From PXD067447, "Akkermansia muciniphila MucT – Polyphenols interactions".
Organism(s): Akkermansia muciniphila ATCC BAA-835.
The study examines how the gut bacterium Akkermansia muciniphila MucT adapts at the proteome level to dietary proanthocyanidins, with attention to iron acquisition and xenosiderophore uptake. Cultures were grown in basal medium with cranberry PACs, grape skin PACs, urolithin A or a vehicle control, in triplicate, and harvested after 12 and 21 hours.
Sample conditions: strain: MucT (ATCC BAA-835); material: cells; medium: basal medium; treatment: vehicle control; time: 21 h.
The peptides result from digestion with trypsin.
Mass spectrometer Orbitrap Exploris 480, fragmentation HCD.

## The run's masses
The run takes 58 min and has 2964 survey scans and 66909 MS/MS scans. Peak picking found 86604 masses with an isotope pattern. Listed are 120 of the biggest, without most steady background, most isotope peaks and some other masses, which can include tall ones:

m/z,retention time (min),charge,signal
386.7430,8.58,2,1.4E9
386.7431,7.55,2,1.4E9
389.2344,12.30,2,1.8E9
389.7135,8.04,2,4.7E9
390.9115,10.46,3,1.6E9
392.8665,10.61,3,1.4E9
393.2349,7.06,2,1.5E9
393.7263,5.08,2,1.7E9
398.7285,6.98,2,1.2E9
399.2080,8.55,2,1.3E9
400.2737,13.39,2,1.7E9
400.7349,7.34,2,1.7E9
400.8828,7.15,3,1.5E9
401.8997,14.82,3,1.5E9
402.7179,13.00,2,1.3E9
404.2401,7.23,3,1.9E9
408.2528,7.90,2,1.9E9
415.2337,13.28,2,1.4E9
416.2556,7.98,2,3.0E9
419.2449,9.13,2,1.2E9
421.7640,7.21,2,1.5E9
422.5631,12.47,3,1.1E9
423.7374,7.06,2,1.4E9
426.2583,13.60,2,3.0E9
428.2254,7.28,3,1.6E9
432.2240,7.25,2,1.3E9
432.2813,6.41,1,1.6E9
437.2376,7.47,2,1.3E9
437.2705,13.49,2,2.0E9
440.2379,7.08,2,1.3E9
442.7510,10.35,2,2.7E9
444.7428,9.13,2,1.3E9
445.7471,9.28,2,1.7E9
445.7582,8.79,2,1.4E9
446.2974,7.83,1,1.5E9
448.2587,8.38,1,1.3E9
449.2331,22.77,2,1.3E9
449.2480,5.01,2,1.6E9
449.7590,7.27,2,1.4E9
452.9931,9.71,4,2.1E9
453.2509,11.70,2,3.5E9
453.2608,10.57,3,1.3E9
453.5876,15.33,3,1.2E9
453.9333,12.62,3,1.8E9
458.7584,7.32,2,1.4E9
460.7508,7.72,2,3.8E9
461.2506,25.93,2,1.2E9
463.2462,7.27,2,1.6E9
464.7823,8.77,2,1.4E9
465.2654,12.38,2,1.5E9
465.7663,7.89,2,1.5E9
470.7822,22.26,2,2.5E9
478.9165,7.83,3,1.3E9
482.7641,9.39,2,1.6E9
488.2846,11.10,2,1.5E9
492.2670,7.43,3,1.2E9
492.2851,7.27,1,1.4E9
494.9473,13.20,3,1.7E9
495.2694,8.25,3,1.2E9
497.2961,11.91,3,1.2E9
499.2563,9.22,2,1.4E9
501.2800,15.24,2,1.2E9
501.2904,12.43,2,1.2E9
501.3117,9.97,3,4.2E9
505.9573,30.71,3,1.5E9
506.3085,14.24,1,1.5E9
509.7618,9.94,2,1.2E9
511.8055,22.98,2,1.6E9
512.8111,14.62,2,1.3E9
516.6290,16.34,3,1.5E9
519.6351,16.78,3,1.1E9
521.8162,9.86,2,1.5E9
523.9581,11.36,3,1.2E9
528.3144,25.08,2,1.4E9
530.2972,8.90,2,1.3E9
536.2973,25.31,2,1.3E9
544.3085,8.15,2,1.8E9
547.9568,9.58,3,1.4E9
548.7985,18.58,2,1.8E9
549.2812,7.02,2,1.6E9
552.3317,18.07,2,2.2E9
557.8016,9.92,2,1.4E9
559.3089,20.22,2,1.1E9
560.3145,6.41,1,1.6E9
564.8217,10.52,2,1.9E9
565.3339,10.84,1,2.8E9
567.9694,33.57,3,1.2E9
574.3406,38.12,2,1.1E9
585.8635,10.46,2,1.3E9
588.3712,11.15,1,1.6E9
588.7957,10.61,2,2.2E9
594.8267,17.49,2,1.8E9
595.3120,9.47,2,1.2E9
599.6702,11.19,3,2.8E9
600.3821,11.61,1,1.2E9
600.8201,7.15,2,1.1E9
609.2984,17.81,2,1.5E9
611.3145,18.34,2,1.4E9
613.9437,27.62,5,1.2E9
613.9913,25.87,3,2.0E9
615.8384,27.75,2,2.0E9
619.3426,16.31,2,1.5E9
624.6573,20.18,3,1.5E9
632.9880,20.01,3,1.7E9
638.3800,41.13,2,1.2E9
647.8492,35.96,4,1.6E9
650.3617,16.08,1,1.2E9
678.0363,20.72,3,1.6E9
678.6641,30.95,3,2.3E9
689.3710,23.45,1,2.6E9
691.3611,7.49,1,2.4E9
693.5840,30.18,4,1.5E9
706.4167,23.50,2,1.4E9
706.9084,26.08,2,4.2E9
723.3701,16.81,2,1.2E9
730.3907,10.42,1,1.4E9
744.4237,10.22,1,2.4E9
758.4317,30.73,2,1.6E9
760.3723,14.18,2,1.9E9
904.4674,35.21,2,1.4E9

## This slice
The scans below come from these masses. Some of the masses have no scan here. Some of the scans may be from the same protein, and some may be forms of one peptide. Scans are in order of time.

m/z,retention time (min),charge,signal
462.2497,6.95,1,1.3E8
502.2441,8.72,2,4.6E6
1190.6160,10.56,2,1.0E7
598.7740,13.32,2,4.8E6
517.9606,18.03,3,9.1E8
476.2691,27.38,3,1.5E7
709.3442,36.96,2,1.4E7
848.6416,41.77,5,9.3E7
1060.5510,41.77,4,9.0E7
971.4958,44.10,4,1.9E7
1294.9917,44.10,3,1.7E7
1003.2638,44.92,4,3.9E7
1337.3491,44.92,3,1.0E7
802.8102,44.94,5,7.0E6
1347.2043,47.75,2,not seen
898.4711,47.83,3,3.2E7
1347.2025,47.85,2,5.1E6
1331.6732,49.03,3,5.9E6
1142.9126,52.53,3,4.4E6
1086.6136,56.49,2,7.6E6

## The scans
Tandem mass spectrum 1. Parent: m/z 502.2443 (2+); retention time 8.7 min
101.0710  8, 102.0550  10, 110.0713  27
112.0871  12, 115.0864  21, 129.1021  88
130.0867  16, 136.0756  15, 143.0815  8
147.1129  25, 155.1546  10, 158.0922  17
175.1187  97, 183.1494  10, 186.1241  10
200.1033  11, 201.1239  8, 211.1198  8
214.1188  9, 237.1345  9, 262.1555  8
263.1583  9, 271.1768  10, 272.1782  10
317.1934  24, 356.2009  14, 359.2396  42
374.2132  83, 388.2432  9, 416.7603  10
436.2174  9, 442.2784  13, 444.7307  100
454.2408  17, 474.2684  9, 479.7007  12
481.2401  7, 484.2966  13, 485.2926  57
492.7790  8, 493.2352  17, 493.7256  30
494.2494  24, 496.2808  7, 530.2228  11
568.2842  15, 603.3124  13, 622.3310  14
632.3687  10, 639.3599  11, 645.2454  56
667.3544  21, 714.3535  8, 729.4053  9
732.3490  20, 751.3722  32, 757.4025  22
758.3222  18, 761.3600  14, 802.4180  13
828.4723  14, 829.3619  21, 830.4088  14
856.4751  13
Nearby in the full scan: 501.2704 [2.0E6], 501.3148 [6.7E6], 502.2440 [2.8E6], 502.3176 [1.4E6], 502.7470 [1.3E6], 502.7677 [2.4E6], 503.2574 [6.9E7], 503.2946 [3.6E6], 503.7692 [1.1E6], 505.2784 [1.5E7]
Likeliest peptide: DREEDLAR
Estimated probability: 99%
Assignments: {"175.1187": "y1", "359.2396": "y3", "474.2684": "y4", "603.3124": "y5", "732.3490": "y6", "444.7307": "y7 2+", "530.2228": "b4", "645.2454": "b5", "758.3222": "b6", "829.3619": "b7", "158.0922": "y1-NH3", "714.3535": "y6-H2O", "436.2174": "y7-NH3 2+", "493.2352": "prec-H2O 2+", "493.7256": "prec-NH3 2+", "102.0550": "Imm-E", "112.0871": "Imm-R-NH3"}

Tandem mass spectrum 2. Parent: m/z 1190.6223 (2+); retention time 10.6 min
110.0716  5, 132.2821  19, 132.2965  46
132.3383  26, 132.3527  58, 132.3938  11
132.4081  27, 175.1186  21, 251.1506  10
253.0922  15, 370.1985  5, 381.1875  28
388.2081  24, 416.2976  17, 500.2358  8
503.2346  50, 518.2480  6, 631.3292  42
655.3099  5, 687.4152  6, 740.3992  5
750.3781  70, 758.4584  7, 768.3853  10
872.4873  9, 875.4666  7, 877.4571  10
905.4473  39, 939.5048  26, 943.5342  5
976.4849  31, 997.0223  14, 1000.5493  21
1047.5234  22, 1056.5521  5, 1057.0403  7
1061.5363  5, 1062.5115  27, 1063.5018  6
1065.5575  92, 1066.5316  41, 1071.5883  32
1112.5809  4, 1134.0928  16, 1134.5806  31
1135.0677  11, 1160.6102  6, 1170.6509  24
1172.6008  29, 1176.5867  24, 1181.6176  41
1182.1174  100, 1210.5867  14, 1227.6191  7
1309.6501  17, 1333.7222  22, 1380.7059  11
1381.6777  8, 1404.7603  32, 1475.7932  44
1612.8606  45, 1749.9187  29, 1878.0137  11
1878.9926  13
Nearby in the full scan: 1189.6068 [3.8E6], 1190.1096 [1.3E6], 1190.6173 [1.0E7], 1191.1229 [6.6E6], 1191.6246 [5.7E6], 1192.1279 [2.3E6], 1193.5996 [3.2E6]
Likeliest peptide: IHHDKHHAAYVAGANAAAEKLR
Estimated probability: 99%
Assignments: {"175.1186": "y1", "416.2976": "y3", "687.4152": "y6", "758.4584": "y7", "872.4873": "y8", "943.5342": "y9", "1000.5493": "y10", "1071.5883": "y11", "1170.6509": "y12", "1333.7222": "y13", "1404.7603": "y14", "1475.7932": "y15", "1612.8606": "y16", "1749.9187": "y17", "875.4666": "y17 2+", "1878.0137": "y18", "939.5048": "y18 2+", "997.0223": "y19 2+", "1065.5575": "y20 2+", "1134.0928": "y21 2+", "251.1506": "b2", "388.2081": "b3", "503.2346": "b4", "631.3292": "b5", "768.3853": "b6", "905.4473": "b7", "976.4849": "b8", "1047.5234": "b9", "1210.5867": "b10", "1309.6501": "b11", "1380.7059": "b12", "1056.5521": "y20-H2O 2+", "1057.0403": "y20-NH3 2+", "370.1985": "b3-H2O", "750.3781": "b6-H2O", "740.3992": "a6", "877.4571": "a7", "1181.6176": "prec-H2O 2+", "1182.1174": "prec-NH3 2+", "253.0922": "HD internal", "381.1875": "HDK internal", "518.2480": "HHDK internal", "110.0716": "Imm-H"}

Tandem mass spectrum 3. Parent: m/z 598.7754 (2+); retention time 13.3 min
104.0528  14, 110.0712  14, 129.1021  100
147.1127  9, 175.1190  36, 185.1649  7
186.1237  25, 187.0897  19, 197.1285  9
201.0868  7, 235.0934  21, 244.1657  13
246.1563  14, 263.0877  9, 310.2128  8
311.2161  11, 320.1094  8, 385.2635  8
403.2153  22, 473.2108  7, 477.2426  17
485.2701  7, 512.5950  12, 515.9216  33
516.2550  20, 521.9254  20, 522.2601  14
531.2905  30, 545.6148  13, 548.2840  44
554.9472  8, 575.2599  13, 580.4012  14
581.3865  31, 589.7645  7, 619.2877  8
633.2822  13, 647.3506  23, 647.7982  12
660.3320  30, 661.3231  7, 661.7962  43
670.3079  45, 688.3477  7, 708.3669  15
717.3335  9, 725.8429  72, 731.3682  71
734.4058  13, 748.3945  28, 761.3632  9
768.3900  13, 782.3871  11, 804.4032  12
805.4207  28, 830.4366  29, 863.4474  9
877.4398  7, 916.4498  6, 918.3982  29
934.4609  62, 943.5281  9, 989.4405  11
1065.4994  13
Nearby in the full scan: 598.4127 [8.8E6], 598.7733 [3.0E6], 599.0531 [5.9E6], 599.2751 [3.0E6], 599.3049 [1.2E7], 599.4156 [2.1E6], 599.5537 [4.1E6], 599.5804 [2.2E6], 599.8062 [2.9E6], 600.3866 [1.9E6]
Likeliest peptide: MMGETVAGSASR
Estimated probability: 99%
Assignments: {"175.1190": "y1", "477.2426": "y5", "548.2840": "y6", "647.3506": "y7", "748.3945": "y8", "877.4398": "y9", "934.4609": "y10", "1065.4994": "y11", "263.0877": "b2", "320.1094": "b3", "731.3682": "y8-NH3", "916.4498": "y10-H2O", "235.0934": "a2", "589.7645": "prec-H2O 2+", "104.0528": "Imm-M"}
Probably co-isolated: RGSGDRYGQNSSGKLVAEGVEAR (4+), giving y2 246.1563, b5 473.2108, y5 531.2905, y6 660.3320, y8 830.4366, y9 943.5281

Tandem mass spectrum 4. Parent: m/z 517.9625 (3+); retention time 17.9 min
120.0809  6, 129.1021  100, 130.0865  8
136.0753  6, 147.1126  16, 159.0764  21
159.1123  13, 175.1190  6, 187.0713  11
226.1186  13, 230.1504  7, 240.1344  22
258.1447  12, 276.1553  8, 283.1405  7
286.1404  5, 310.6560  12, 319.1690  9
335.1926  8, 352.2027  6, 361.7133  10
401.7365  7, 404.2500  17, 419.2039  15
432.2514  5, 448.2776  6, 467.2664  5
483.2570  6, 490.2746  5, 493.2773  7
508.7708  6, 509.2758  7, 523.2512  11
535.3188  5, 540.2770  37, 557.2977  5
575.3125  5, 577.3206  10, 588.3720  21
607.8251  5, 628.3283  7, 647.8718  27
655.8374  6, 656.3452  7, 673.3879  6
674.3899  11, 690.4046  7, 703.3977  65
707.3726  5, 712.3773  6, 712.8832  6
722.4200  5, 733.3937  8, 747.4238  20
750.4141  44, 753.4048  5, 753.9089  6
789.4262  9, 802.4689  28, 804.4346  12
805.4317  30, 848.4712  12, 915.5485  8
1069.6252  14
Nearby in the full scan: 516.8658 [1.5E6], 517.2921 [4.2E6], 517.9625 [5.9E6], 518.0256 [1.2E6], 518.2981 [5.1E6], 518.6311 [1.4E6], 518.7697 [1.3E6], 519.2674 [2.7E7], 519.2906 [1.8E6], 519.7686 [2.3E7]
Likeliest peptide: KEPQGPLVDAIKEK
Estimated probability: 99%
Assignments: {"147.1126": "y1", "276.1553": "y2", "404.2500": "y3", "588.3720": "y5", "703.3977": "y6", "352.2027": "y6 2+", "802.4689": "y7", "401.7365": "y7 2+", "915.5485": "y8", "1069.6252": "y10", "535.3188": "y10 2+", "647.8718": "y12 2+", "432.2514": "y12 3+", "258.1447": "b2", "483.2570": "b4", "540.2770": "b5", "319.1690": "b6 2+", "750.4141": "b7", "129.1021": "y1-H2O", "130.0865": "y1-NH3", "240.1344": "b2-H2O", "523.2512": "b5-NH3", "310.6560": "b6-NH3 2+", "733.3937": "b7-NH3", "509.2758": "b10-H2O 2+", "230.1504": "a2", "722.4200": "a7", "226.1186": "PQ internal", "283.1405": "PQG internal", "286.1404": "VDA internal", "493.2773": "PQGPL internal"}
Probably co-isolated: DATGLEITSK (2+), giving b2 187.0713, y3 335.1926, y4 448.2776, y5 577.3206, y6 690.4046, y7 747.4238, y8 848.4712

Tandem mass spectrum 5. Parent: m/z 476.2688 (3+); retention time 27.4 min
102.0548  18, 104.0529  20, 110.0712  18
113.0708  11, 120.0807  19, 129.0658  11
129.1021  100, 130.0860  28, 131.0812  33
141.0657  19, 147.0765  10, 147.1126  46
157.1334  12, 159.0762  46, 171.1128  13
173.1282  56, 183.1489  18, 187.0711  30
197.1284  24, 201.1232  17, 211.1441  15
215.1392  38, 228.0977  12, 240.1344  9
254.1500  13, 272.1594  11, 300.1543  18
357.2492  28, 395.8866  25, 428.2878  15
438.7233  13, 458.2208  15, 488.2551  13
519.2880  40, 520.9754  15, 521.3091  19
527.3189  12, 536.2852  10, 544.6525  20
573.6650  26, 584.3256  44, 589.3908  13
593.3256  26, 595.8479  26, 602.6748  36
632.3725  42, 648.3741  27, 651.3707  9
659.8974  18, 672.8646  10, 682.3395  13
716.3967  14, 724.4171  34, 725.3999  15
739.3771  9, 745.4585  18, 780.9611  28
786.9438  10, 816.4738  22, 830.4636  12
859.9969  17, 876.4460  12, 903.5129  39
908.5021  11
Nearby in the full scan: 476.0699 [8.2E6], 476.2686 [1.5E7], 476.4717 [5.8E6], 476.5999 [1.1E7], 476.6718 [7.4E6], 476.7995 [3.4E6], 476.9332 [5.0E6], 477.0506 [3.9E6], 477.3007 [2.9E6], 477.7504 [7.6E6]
Likeliest peptide: MKGLDHLLSAVSR
Estimated probability: 90%
Assignments: {"519.2880": "y5", "632.3725": "y6", "745.4585": "y7", "584.3256": "y11 2+", "648.3741": "y12 2+", "682.3395": "b6", "908.5021": "b8", "104.0529": "Imm-M", "110.0712": "Imm-H"}

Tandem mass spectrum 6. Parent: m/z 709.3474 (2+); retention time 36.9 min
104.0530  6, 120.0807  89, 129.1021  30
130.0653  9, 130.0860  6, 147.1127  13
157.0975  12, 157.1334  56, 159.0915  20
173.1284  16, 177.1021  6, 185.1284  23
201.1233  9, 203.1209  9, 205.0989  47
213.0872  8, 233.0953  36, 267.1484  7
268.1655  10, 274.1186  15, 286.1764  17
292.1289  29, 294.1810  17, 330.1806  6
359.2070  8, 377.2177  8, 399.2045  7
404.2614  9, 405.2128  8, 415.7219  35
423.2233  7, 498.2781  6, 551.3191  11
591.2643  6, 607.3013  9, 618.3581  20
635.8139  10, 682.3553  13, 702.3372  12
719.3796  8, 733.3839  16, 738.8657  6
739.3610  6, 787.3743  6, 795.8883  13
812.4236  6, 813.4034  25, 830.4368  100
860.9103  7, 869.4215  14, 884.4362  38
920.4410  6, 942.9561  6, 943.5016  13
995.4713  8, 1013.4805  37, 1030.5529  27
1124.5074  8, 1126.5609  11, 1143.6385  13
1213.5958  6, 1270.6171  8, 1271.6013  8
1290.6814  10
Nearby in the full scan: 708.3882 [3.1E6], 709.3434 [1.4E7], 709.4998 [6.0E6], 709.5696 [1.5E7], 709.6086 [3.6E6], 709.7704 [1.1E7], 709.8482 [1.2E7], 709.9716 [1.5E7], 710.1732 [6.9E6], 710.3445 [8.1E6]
Likeliest peptide: FGSLEAMMKEFK
Estimated probability: 99%
Assignments: {"147.1127": "y1", "294.1810": "y2", "423.2233": "y3", "551.3191": "y4", "682.3553": "y5", "813.4034": "y6", "884.4362": "y7", "1013.4805": "y8", "1126.5609": "y9", "1213.5958": "y10", "607.3013": "y10 2+", "1270.6171": "y11", "635.8139": "y11 2+", "205.0989": "b2", "292.1289": "b3", "405.2128": "b4", "995.4713": "b9", "1124.5074": "b10", "129.1021": "y1-H2O", "130.0860": "y1-NH3", "274.1186": "b3-H2O", "177.1021": "a2", "377.2177": "a4", "173.1284": "SL-CO internal", "201.1233": "SL internal", "104.0530": "Imm-M", "120.0807": "Imm-F"}
Probably co-isolated: ALTMVPAGKIHDKEEANWNFFLSLPDVDRTK (5+), giving b2 185.1284, b3 286.1764, y3 404.2614, y5 618.3581, y6 733.3839, y7 830.4368, y9 1030.5529, y10 1143.6385

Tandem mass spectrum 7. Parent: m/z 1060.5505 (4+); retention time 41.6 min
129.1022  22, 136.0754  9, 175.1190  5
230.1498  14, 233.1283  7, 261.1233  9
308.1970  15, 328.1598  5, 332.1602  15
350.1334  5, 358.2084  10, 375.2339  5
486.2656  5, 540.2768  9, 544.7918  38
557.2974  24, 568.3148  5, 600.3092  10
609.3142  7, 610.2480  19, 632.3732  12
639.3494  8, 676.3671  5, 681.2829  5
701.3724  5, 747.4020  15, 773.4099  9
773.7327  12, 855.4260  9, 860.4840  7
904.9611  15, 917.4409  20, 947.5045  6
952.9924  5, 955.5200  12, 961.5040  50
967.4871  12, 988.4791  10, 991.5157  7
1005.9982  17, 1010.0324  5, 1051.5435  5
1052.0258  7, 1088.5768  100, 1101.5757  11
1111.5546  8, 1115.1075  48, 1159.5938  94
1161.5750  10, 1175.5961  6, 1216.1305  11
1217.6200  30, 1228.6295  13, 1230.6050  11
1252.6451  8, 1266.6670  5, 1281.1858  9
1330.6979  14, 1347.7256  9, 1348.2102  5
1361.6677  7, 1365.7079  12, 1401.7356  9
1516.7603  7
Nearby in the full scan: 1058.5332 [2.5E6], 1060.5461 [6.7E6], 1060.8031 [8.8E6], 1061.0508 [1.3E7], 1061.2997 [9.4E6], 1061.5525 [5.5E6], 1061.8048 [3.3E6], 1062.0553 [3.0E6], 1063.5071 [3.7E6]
Likeliest peptide: TKQQAPSTIGYADGKYVLPPLPYAYDALEPMLDEKTVR
Estimated probability: 99%
Assignments: {"175.1190": "y1", "375.2339": "y3", "632.3732": "y5", "747.4020": "y6", "860.4840": "y7", "991.5157": "y8", "1088.5768": "y9", "544.7918": "y9 2+", "1217.6200": "y10", "609.3142": "y10 2+", "1330.6979": "y11", "1401.7356": "y12", "701.3724": "y12 2+", "1516.7603": "y13", "1005.9982": "y17 2+", "1159.5938": "y20 2+", "1216.1305": "y21 2+", "230.1498": "b2", "358.2084": "b3", "486.2656": "b4", "557.2974": "b5", "955.5200": "b9", "1175.5961": "b11", "1361.6677": "b13", "855.4260": "b16 2+", "904.9611": "b17 2+", "961.5040": "b18 2+", "1010.0324": "b19 2+", "1115.1075": "b21 2+", "600.3092": "y10-H2O 2+", "540.2768": "b5-NH3", "1228.6295": "b12-H2O", "952.9924": "b18-NH3 2+", "233.1283": "PY-CO internal", "261.1233": "PY internal", "308.1970": "LPP internal", "328.1598": "QQA internal", "332.1602": "PYA internal", "350.1334": "YAD internal", "568.3148": "PPLPY internal", "610.2480": "PYAYD internal", "639.3494": "PPLPYA internal", "681.2829": "PYAYDA internal", "136.0754": "Imm-Y"}

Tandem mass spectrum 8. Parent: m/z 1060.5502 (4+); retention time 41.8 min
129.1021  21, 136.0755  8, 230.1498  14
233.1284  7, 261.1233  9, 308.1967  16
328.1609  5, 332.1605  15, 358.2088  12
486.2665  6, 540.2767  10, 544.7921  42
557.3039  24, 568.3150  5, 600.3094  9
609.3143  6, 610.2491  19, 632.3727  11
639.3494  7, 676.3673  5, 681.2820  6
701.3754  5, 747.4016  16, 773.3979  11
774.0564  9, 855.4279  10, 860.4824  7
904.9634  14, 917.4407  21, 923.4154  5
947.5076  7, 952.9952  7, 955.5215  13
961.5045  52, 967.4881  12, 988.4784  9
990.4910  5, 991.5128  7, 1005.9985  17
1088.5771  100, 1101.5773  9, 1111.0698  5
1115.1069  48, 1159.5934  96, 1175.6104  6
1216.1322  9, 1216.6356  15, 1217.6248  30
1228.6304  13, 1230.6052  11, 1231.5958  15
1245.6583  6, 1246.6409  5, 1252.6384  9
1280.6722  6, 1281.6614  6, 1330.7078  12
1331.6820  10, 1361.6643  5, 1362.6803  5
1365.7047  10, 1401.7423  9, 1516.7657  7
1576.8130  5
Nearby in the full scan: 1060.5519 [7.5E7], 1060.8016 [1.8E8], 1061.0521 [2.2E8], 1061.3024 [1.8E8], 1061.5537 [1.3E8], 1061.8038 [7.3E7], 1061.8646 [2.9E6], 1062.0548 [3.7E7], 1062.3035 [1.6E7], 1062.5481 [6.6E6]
The same precursor as scan 7 and at about the same time. The peaks in common include scan 7's y10 2+, y11, y12, y12 2+, y13, y17 2+, y20 2+ and y21 2+.
Likeliest peptide: TKQQAPSTIGYADGKYVLPPLPYAYDALEPMLDEKTVR
Estimated probability: 99%
Assignments: {"632.3727": "y5", "747.4016": "y6", "860.4824": "y7", "991.5128": "y8", "1088.5771": "y9", "544.7921": "y9 2+", "1217.6248": "y10", "609.3143": "y10 2+", "1330.7078": "y11", "1401.7423": "y12", "701.3754": "y12 2+", "1516.7657": "y13", "1005.9985": "y17 2+", "1111.0698": "y19 2+", "1159.5934": "y20 2+", "773.3979": "y20 3+", "1216.1322": "y21 2+", "230.1498": "b2", "358.2088": "b3", "486.2665": "b4", "557.3039": "b5", "955.5215": "b9", "1175.6104": "b11", "1246.6409": "b12", "1361.6643": "b13", "855.4279": "b16 2+", "904.9634": "b17 2+", "961.5045": "b18 2+", "1115.1069": "b21 2+", "1280.6722": "b24 2+", "600.3094": "y10-H2O 2+", "540.2767": "b5-NH3", "1228.6304": "b12-H2O", "952.9952": "b18-NH3 2+", "233.1284": "PY-CO internal", "261.1233": "PY internal", "308.1967": "LPP internal", "328.1609": "QQA internal", "332.1605": "PYA internal", "568.3150": "PPLPY internal", "610.2491": "PYAYD internal", "639.3494": "PPLPYA internal", "136.0755": "Imm-Y", "1216.6356": "y21 2+ 13C"}

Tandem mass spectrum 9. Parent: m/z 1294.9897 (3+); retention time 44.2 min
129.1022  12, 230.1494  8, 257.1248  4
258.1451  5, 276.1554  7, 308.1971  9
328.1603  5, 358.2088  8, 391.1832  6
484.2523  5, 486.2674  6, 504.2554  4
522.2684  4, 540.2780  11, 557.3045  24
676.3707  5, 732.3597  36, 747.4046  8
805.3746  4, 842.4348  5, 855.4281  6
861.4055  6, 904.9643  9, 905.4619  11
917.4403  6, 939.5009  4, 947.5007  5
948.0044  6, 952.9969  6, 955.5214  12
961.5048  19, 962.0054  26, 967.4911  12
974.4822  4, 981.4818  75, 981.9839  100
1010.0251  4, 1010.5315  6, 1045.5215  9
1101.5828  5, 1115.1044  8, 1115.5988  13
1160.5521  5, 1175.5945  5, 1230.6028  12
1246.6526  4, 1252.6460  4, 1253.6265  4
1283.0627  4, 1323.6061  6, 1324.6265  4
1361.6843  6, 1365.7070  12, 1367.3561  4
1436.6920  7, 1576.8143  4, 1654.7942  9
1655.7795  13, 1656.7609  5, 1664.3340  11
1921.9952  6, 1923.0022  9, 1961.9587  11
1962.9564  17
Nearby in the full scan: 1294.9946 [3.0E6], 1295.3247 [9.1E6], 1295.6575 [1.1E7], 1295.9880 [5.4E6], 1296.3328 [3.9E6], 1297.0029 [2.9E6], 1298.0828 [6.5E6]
Relative to scan 8, this peptide measures about 356.22 Da lighter. Shared peaks include that scan's b9, b11, b12, b13, b16 2+, b17 2+, b18 2+ and b21 2+. Moved by the same mass: scan 8's y5 to 276.1554 (y2 here), y6 to 391.1832 (y3 here), y9 to 732.3597 (y6 here), y10 to 861.4055 (y7 here), y11 to 974.4822 (y8 here).
Likeliest peptide: TKQQAPSTIGYADGKYVLPPLPYAYDALEPMLDEK
Estimated probability: 99%
Assignments: {"276.1554": "y2", "391.1832": "y3", "732.3597": "y6", "861.4055": "y7", "974.4822": "y8", "1045.5215": "y9", "1160.5521": "y10", "1323.6061": "y11", "1961.9587": "y17", "981.4818": "y17 2+", "230.1494": "b2", "358.2088": "b3", "486.2674": "b4", "557.3045": "b5", "842.4348": "b8", "955.5214": "b9", "1175.5945": "b11", "1246.6526": "b12", "1361.6843": "b13", "855.4281": "b16 2+", "904.9643": "b17 2+", "1921.9952": "b18", "961.5048": "b18 2+", "1010.0251": "b19 2+", "1115.1044": "b21 2+", "129.1022": "y1-H2O", "258.1451": "y2-H2O", "1252.6460": "y22-H2O 2+", "540.2780": "b5-NH3", "952.9969": "b18-NH3 2+", "257.1248": "QQ internal", "308.1971": "LPP internal", "328.1603": "QQA internal", "905.4619": "b17 2+ 13C", "962.0054": "b18 2+ 13C", "981.9839": "y17 2+ 13C", "1010.5315": "b19 2+ 13C", "1115.5988": "b21 2+ 13C", "1923.0022": "b18 13C", "1962.9564": "y17 13C"}

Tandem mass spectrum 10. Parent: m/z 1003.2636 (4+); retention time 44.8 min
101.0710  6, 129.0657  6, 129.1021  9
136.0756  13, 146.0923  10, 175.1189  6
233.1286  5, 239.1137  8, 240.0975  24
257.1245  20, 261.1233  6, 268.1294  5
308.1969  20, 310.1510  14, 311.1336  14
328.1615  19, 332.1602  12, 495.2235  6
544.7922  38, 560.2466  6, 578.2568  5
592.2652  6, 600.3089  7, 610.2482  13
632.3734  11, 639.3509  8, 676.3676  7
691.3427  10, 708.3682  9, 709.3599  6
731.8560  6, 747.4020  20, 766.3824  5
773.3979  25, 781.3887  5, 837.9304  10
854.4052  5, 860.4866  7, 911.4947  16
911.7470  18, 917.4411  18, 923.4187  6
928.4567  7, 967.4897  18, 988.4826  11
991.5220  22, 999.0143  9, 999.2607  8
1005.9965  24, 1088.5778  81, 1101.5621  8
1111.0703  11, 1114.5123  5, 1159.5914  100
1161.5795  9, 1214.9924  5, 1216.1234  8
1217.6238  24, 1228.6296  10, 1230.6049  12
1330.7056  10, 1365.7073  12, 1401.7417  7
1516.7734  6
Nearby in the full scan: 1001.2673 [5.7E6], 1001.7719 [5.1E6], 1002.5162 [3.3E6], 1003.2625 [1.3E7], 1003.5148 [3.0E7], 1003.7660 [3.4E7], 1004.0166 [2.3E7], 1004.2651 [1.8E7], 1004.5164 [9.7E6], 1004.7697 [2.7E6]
Against scan 8, the neutral mass is about 229.15 Da lighter. Shared peaks include scan 8's y11, y12, y13, y17 2+, y19 2+, y20 2+, y20 3+ and y21 2+. Shifted by that mass: scan 8's b4 to 257.1245 (b2 here), b5 to 328.1615 (b3 here).
Likeliest peptide: QQAPSTIGYADGKYVLPPLPYAYDALEPMLDEKTVR
Estimated probability: 90%
Assignments: {"175.1189": "y1", "632.3734": "y5", "747.4020": "y6", "860.4866": "y7", "991.5220": "y8", "1088.5778": "y9", "544.7922": "y9 2+", "1217.6238": "y10", "1330.7056": "y11", "1401.7417": "y12", "1516.7734": "y13", "1005.9965": "y17 2+", "1111.0703": "y19 2+", "1159.5914": "y20 2+", "773.3979": "y20 3+", "1216.1234": "y21 2+", "257.1245": "b2", "328.1615": "b3", "600.3089": "y10-H2O 2+", "239.1137": "b2-H2O", "240.0975": "b2-NH3", "310.1510": "b3-H2O", "311.1336": "b3-NH3", "495.2235": "b5-NH3", "708.3682": "b7-H2O", "928.4567": "b9-H2O", "1114.5123": "b11-H2O", "731.8560": "b14-H2O 2+", "781.3887": "b15-H2O 2+", "837.9304": "b16-H2O 2+", "101.0710": "a1", "999.0143": "prec-NH3 4+", "233.1286": "PY-CO internal", "261.1233": "PY internal", "308.1969": "LPP internal", "332.1602": "PYA internal", "610.2482": "PYAYD internal", "639.3509": "PPLPYA internal", "136.0756": "Imm-Y", "999.2607": "prec-NH3 4+ 13C"}

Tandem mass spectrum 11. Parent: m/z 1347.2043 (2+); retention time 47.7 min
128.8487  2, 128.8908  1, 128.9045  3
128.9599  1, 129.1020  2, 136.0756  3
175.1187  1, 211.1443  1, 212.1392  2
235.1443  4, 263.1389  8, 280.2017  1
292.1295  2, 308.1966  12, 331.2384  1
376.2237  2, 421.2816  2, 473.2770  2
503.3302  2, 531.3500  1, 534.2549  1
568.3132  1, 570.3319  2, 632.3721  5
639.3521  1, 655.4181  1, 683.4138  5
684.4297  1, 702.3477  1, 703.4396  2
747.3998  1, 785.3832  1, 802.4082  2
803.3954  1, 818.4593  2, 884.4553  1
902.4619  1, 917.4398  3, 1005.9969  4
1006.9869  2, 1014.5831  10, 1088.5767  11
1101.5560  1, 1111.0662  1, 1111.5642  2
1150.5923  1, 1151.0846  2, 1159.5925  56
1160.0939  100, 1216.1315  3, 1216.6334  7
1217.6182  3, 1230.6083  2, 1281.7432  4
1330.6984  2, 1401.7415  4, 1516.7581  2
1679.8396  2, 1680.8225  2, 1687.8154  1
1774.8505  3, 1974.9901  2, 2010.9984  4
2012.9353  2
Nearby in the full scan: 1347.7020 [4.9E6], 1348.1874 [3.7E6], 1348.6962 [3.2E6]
Compared with scan 10, this peptide measures about 1316.63 Da lighter. Recurring here: scan 10's y10, y11, y12, y13, y17 2+, y19 2+, y20 2+ and y21 2+.
Likeliest peptide: YVLPPLPYAYDALEPMLDEKTVR
Estimated probability: 99%
Assignments: {"175.1187": "y1", "503.3302": "y4", "632.3721": "y5", "747.3998": "y6", "1088.5767": "y9", "1217.6182": "y10", "1330.6984": "y11", "1401.7415": "y12", "1516.7581": "y13", "1679.8396": "y14", "2010.9984": "y17", "1005.9969": "y17 2+", "1111.0662": "y19 2+", "1159.5925": "y20 2+", "1216.1315": "y21 2+", "263.1389": "b2", "376.2237": "b3", "473.2770": "b4", "570.3319": "b5", "683.4138": "b6", "1160.0939": "b20 2+", "1150.5923": "y20-H2O 2+", "1151.0846": "b20-H2O 2+", "235.1443": "a2", "655.4181": "a6", "211.1443": "LP internal", "308.1966": "LPP internal", "421.2816": "LPPL internal", "568.3132": "PPLPY internal", "639.3521": "PPLPYA internal", "136.0756": "Imm-Y", "1111.5642": "y19 2+ 13C", "1216.6334": "y21 2+ 13C"}

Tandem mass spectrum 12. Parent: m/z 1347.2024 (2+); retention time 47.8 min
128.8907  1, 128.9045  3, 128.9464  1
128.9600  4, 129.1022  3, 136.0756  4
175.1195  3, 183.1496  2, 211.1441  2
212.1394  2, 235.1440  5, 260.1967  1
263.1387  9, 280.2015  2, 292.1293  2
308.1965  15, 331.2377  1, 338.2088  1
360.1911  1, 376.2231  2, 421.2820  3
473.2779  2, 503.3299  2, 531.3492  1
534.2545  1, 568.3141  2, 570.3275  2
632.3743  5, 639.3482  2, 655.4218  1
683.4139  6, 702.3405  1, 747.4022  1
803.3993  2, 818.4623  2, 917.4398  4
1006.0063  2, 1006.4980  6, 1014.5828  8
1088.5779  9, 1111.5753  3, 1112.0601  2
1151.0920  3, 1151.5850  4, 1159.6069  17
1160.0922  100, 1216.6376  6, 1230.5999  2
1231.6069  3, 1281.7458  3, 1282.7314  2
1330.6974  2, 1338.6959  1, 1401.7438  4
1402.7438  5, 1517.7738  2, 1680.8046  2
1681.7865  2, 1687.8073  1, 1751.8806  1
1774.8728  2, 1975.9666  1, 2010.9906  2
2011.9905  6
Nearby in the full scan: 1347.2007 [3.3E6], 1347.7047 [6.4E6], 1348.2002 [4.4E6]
Same precursor as scan 11 and at about the same time. Shared peaks include that scan's y5, y6, y9, y11, y12, y17, y17 2+ and y20 2+.
Likeliest peptide: YVLPPLPYAYDALEPMLDEKTVR
Estimated probability: 99%
Assignments: {"175.1195": "y1", "503.3299": "y4", "632.3743": "y5", "747.4022": "y6", "1088.5779": "y9", "1330.6974": "y11", "1401.7438": "y12", "2010.9906": "y17", "1006.0063": "y17 2+", "1159.6069": "y20 2+", "263.1387": "b2", "376.2231": "b3", "473.2779": "b4", "570.3275": "b5", "683.4139": "b6", "1014.5828": "b9", "1160.0922": "b20 2+", "1151.0920": "b20-H2O 2+", "1151.5850": "b20-NH3 2+", "235.1440": "a2", "655.4218": "a6", "1338.6959": "prec-NH3 2+", "183.1496": "LP-CO internal", "211.1441": "LP internal", "308.1965": "LPP internal", "421.2820": "LPPL internal", "568.3141": "PPLPY internal", "639.3482": "PPLPYA internal", "136.0756": "Imm-Y", "1402.7438": "y12 13C"}

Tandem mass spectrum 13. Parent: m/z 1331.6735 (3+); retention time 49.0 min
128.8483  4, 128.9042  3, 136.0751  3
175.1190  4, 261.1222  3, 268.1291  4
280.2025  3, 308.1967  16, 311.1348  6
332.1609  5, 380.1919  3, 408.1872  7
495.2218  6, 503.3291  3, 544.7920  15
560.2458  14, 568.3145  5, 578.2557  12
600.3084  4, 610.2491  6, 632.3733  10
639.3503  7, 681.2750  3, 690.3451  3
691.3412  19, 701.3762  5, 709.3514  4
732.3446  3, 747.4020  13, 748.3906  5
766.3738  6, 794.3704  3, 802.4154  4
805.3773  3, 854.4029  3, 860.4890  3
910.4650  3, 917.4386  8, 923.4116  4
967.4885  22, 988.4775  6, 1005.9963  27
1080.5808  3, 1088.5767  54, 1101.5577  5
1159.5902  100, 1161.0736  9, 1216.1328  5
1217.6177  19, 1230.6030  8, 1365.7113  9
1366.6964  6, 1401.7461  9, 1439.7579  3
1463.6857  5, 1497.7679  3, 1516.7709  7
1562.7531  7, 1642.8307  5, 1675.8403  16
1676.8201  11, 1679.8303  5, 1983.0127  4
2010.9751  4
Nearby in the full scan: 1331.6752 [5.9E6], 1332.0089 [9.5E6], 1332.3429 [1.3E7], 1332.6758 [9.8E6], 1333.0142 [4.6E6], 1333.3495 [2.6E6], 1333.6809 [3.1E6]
Compared with scan 10, the neutral mass is about 17.03 Da lighter. The peaks in common include that scan's y9, y9 2+, y10, y12, y13, y17 2+, y20 2+ and y21 2+. Shifted by that mass: that scan's b3 to 311.1348.
Likeliest peptide: [Gln->pyro-Glu]-QQAPSTIGYADGKYVLPPLPYAYDALEPMLDEKTVR
Estimated probability: 99%
Assignments: {"175.1190": "y1", "503.3291": "y4", "632.3733": "y5", "747.4020": "y6", "860.4890": "y7", "1088.5767": "y9", "544.7920": "y9 2+", "1217.6177": "y10", "1401.7461": "y12", "701.3762": "y12 2+", "1516.7709": "y13", "1679.8303": "y14", "2010.9751": "y17", "1005.9963": "y17 2+", "1159.5902": "y20 2+", "1216.1328": "y21 2+", "1439.7579": "y25 2+", "1642.8307": "y29 2+", "311.1348": "b3", "408.1872": "b4", "495.2218": "b5", "709.3514": "b7", "766.3738": "b8", "1463.6857": "b14", "732.3446": "b14 2+", "1562.7531": "b15", "1675.8403": "b16", "1983.0127": "b19", "600.3084": "y10-H2O 2+", "578.2557": "b6-H2O", "691.3412": "b7-H2O", "1230.6030": "b23-NH3 2+", "380.1919": "a4", "261.1222": "PY internal", "308.1967": "LPP internal", "332.1609": "PYA internal", "568.3145": "PPLPY internal", "610.2491": "PYAYD internal", "639.3503": "PPLPYA internal", "136.0751": "Imm-Y"}

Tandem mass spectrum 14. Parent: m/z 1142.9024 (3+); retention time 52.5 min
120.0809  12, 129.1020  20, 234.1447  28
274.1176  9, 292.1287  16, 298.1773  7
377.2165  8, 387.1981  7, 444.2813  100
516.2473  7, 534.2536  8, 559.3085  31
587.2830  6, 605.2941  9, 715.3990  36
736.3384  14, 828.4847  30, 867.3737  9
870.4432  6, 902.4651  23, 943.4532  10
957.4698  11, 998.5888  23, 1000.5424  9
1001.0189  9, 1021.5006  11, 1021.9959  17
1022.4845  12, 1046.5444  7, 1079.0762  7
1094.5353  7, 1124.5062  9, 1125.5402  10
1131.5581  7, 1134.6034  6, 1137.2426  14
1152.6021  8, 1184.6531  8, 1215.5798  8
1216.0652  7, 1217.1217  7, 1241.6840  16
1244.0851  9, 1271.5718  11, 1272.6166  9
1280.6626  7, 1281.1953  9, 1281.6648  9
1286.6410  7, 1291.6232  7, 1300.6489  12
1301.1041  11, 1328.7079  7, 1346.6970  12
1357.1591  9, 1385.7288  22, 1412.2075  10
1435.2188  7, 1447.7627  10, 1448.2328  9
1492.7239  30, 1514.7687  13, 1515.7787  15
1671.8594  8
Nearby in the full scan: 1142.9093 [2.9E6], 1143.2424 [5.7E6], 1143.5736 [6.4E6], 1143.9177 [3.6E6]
Likeliest peptide: FGSLEAMMKEFKAASQGVEGSGWGILGVDPISK
Estimated probability: 90%
Assignments: {"234.1447": "y2", "444.2813": "y4", "559.3085": "y5", "715.3990": "y7", "828.4847": "y8", "998.5888": "y10", "1184.6531": "y11", "1241.6840": "y12", "1328.7079": "y13", "1385.7288": "y14", "1514.7687": "y15", "1280.6626": "y25 2+", "292.1287": "b3", "534.2536": "b5", "605.2941": "b6", "736.3384": "b7", "867.3737": "b8", "1124.5062": "b10", "1271.5718": "b11", "1021.5006": "b19 2+", "129.1020": "y1-H2O", "274.1176": "b3-H2O", "387.1981": "b4-H2O", "516.2473": "b5-H2O", "587.2830": "b6-H2O", "1291.6232": "b25-NH3 2+", "1137.2426": "prec-NH3 3+", "298.1773": "PIS internal", "120.0809": "Imm-F", "1021.9959": "b19 2+ 13C", "1515.7787": "y15 13C"}

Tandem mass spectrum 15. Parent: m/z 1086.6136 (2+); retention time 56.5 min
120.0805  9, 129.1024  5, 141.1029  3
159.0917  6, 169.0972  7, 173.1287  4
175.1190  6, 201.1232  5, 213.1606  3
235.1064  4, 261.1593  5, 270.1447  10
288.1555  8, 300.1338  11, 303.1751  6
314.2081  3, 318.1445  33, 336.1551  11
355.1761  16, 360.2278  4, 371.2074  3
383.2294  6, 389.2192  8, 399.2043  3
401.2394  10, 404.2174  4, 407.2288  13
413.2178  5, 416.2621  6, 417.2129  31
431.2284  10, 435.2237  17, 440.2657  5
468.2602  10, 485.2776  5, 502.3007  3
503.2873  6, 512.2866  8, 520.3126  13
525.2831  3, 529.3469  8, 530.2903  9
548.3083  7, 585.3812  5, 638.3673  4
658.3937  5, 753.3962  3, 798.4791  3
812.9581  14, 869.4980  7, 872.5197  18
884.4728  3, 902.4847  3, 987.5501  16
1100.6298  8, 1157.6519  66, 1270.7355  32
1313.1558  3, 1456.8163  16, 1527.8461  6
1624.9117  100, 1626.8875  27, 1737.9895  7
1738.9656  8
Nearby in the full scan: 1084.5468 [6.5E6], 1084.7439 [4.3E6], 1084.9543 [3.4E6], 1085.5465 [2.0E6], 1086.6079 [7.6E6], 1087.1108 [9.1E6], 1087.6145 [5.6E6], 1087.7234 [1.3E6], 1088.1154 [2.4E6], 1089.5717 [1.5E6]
Likeliest peptide: FSTVLPAWLGLDTLELLQR
Estimated probability: 99%
Assignments: {"175.1190": "y1", "303.1751": "y2", "416.2621": "y3", "529.3469": "y4", "658.3937": "y5", "872.5197": "y7", "987.5501": "y8", "1100.6298": "y9", "1157.6519": "y10", "1270.7355": "y11", "1456.8163": "y12", "1527.8461": "y13", "1624.9117": "y14", "812.9581": "y14 2+", "1737.9895": "y15", "869.4980": "y15 2+", "235.1064": "b2", "336.1551": "b3", "435.2237": "b4", "548.3083": "b5", "902.4847": "b8", "318.1445": "b3-H2O", "417.2129": "b4-H2O", "884.4728": "b8-H2O", "407.2288": "a4", "520.3126": "a5", "141.1029": "PA-CO internal", "169.0972": "PA internal", "173.1287": "TV-CO internal", "201.1232": "TV internal", "213.1606": "VL internal", "270.1447": "STV-H2O internal", "288.1555": "STV internal", "314.2081": "TVL internal", "355.1761": "PAW internal", "371.2074": "AWL internal", "401.2394": "STVL internal", "468.2602": "LPAW internal", "525.2831": "PAWLG internal", "638.3673": "PAWLGL internal", "120.0805": "Imm-F", "159.0917": "Imm-W"}

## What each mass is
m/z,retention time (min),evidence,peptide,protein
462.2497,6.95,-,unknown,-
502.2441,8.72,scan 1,DREEDLAR,Squalene/phytoene synthase (B2UMZ8)
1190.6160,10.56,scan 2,IHHDKHHAAYVAGANAAAEKLR,Superoxide dismutase (B2ULM5)
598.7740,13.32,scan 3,MMGETVAGSASR,Squalene/phytoene synthase (B2UMZ8)
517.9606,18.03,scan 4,KEPQGPLVDAIKEK,Superoxide dismutase (B2ULM5)
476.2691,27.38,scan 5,MKGLDHLLSAVSR,Squalene/phytoene synthase (B2UMZ8)
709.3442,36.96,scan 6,FGSLEAMMKEFK,Superoxide dismutase (B2ULM5)
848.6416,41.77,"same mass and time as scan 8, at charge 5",TKQQAPSTIGYADGKYVLPPLPYAYDALEPMLDEKTVR,Superoxide dismutase (B2ULM5)
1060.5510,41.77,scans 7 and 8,TKQQAPSTIGYADGKYVLPPLPYAYDALEPMLDEKTVR,Superoxide dismutase (B2ULM5)
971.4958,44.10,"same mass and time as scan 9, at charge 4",TKQQAPSTIGYADGKYVLPPLPYAYDALEPMLDEK,Superoxide dismutase (B2ULM5)
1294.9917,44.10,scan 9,TKQQAPSTIGYADGKYVLPPLPYAYDALEPMLDEK,Superoxide dismutase (B2ULM5)
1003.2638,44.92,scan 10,QQAPSTIGYADGKYVLPPLPYAYDALEPMLDEKTVR,Superoxide dismutase (B2ULM5)
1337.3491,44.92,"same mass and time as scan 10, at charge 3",QQAPSTIGYADGKYVLPPLPYAYDALEPMLDEKTVR,Superoxide dismutase (B2ULM5)
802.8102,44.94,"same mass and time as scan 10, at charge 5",QQAPSTIGYADGKYVLPPLPYAYDALEPMLDEKTVR,Superoxide dismutase (B2ULM5)
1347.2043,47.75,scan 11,YVLPPLPYAYDALEPMLDEKTVR,Superoxide dismutase (B2ULM5)
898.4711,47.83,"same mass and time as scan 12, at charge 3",YVLPPLPYAYDALEPMLDEKTVR,Superoxide dismutase (B2ULM5)
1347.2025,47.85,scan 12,YVLPPLPYAYDALEPMLDEKTVR,Superoxide dismutase (B2ULM5)
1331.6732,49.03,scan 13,[Gln->pyro-Glu]-QQAPSTIGYADGKYVLPPLPYAYDALEPMLDEKTVR,Superoxide dismutase (B2ULM5)
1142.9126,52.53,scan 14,FGSLEAMMKEFKAASQGVEGSGWGILGVDPISK,Superoxide dismutase (B2ULM5)
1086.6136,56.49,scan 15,FSTVLPAWLGLDTLELLQR,Squalene/phytoene synthase (B2UMZ8)

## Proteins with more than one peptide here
- Scans 1, 3, 5 and 15: 4 peptides of Squalene/phytoene synthase (Amuc_0365, B2UMZ8). These scans cover residues 1-13, 60-71, 202-209 and 247-265 of its 299 residues.
- Scans 2, 4, 6, 7, 8, 9, 10, 11, 12, 13 and 14: 8 peptides of Superoxide dismutase (Amuc_1592, B2ULM5). These scans cover residues 2-61 and 103-149 of its 214 residues.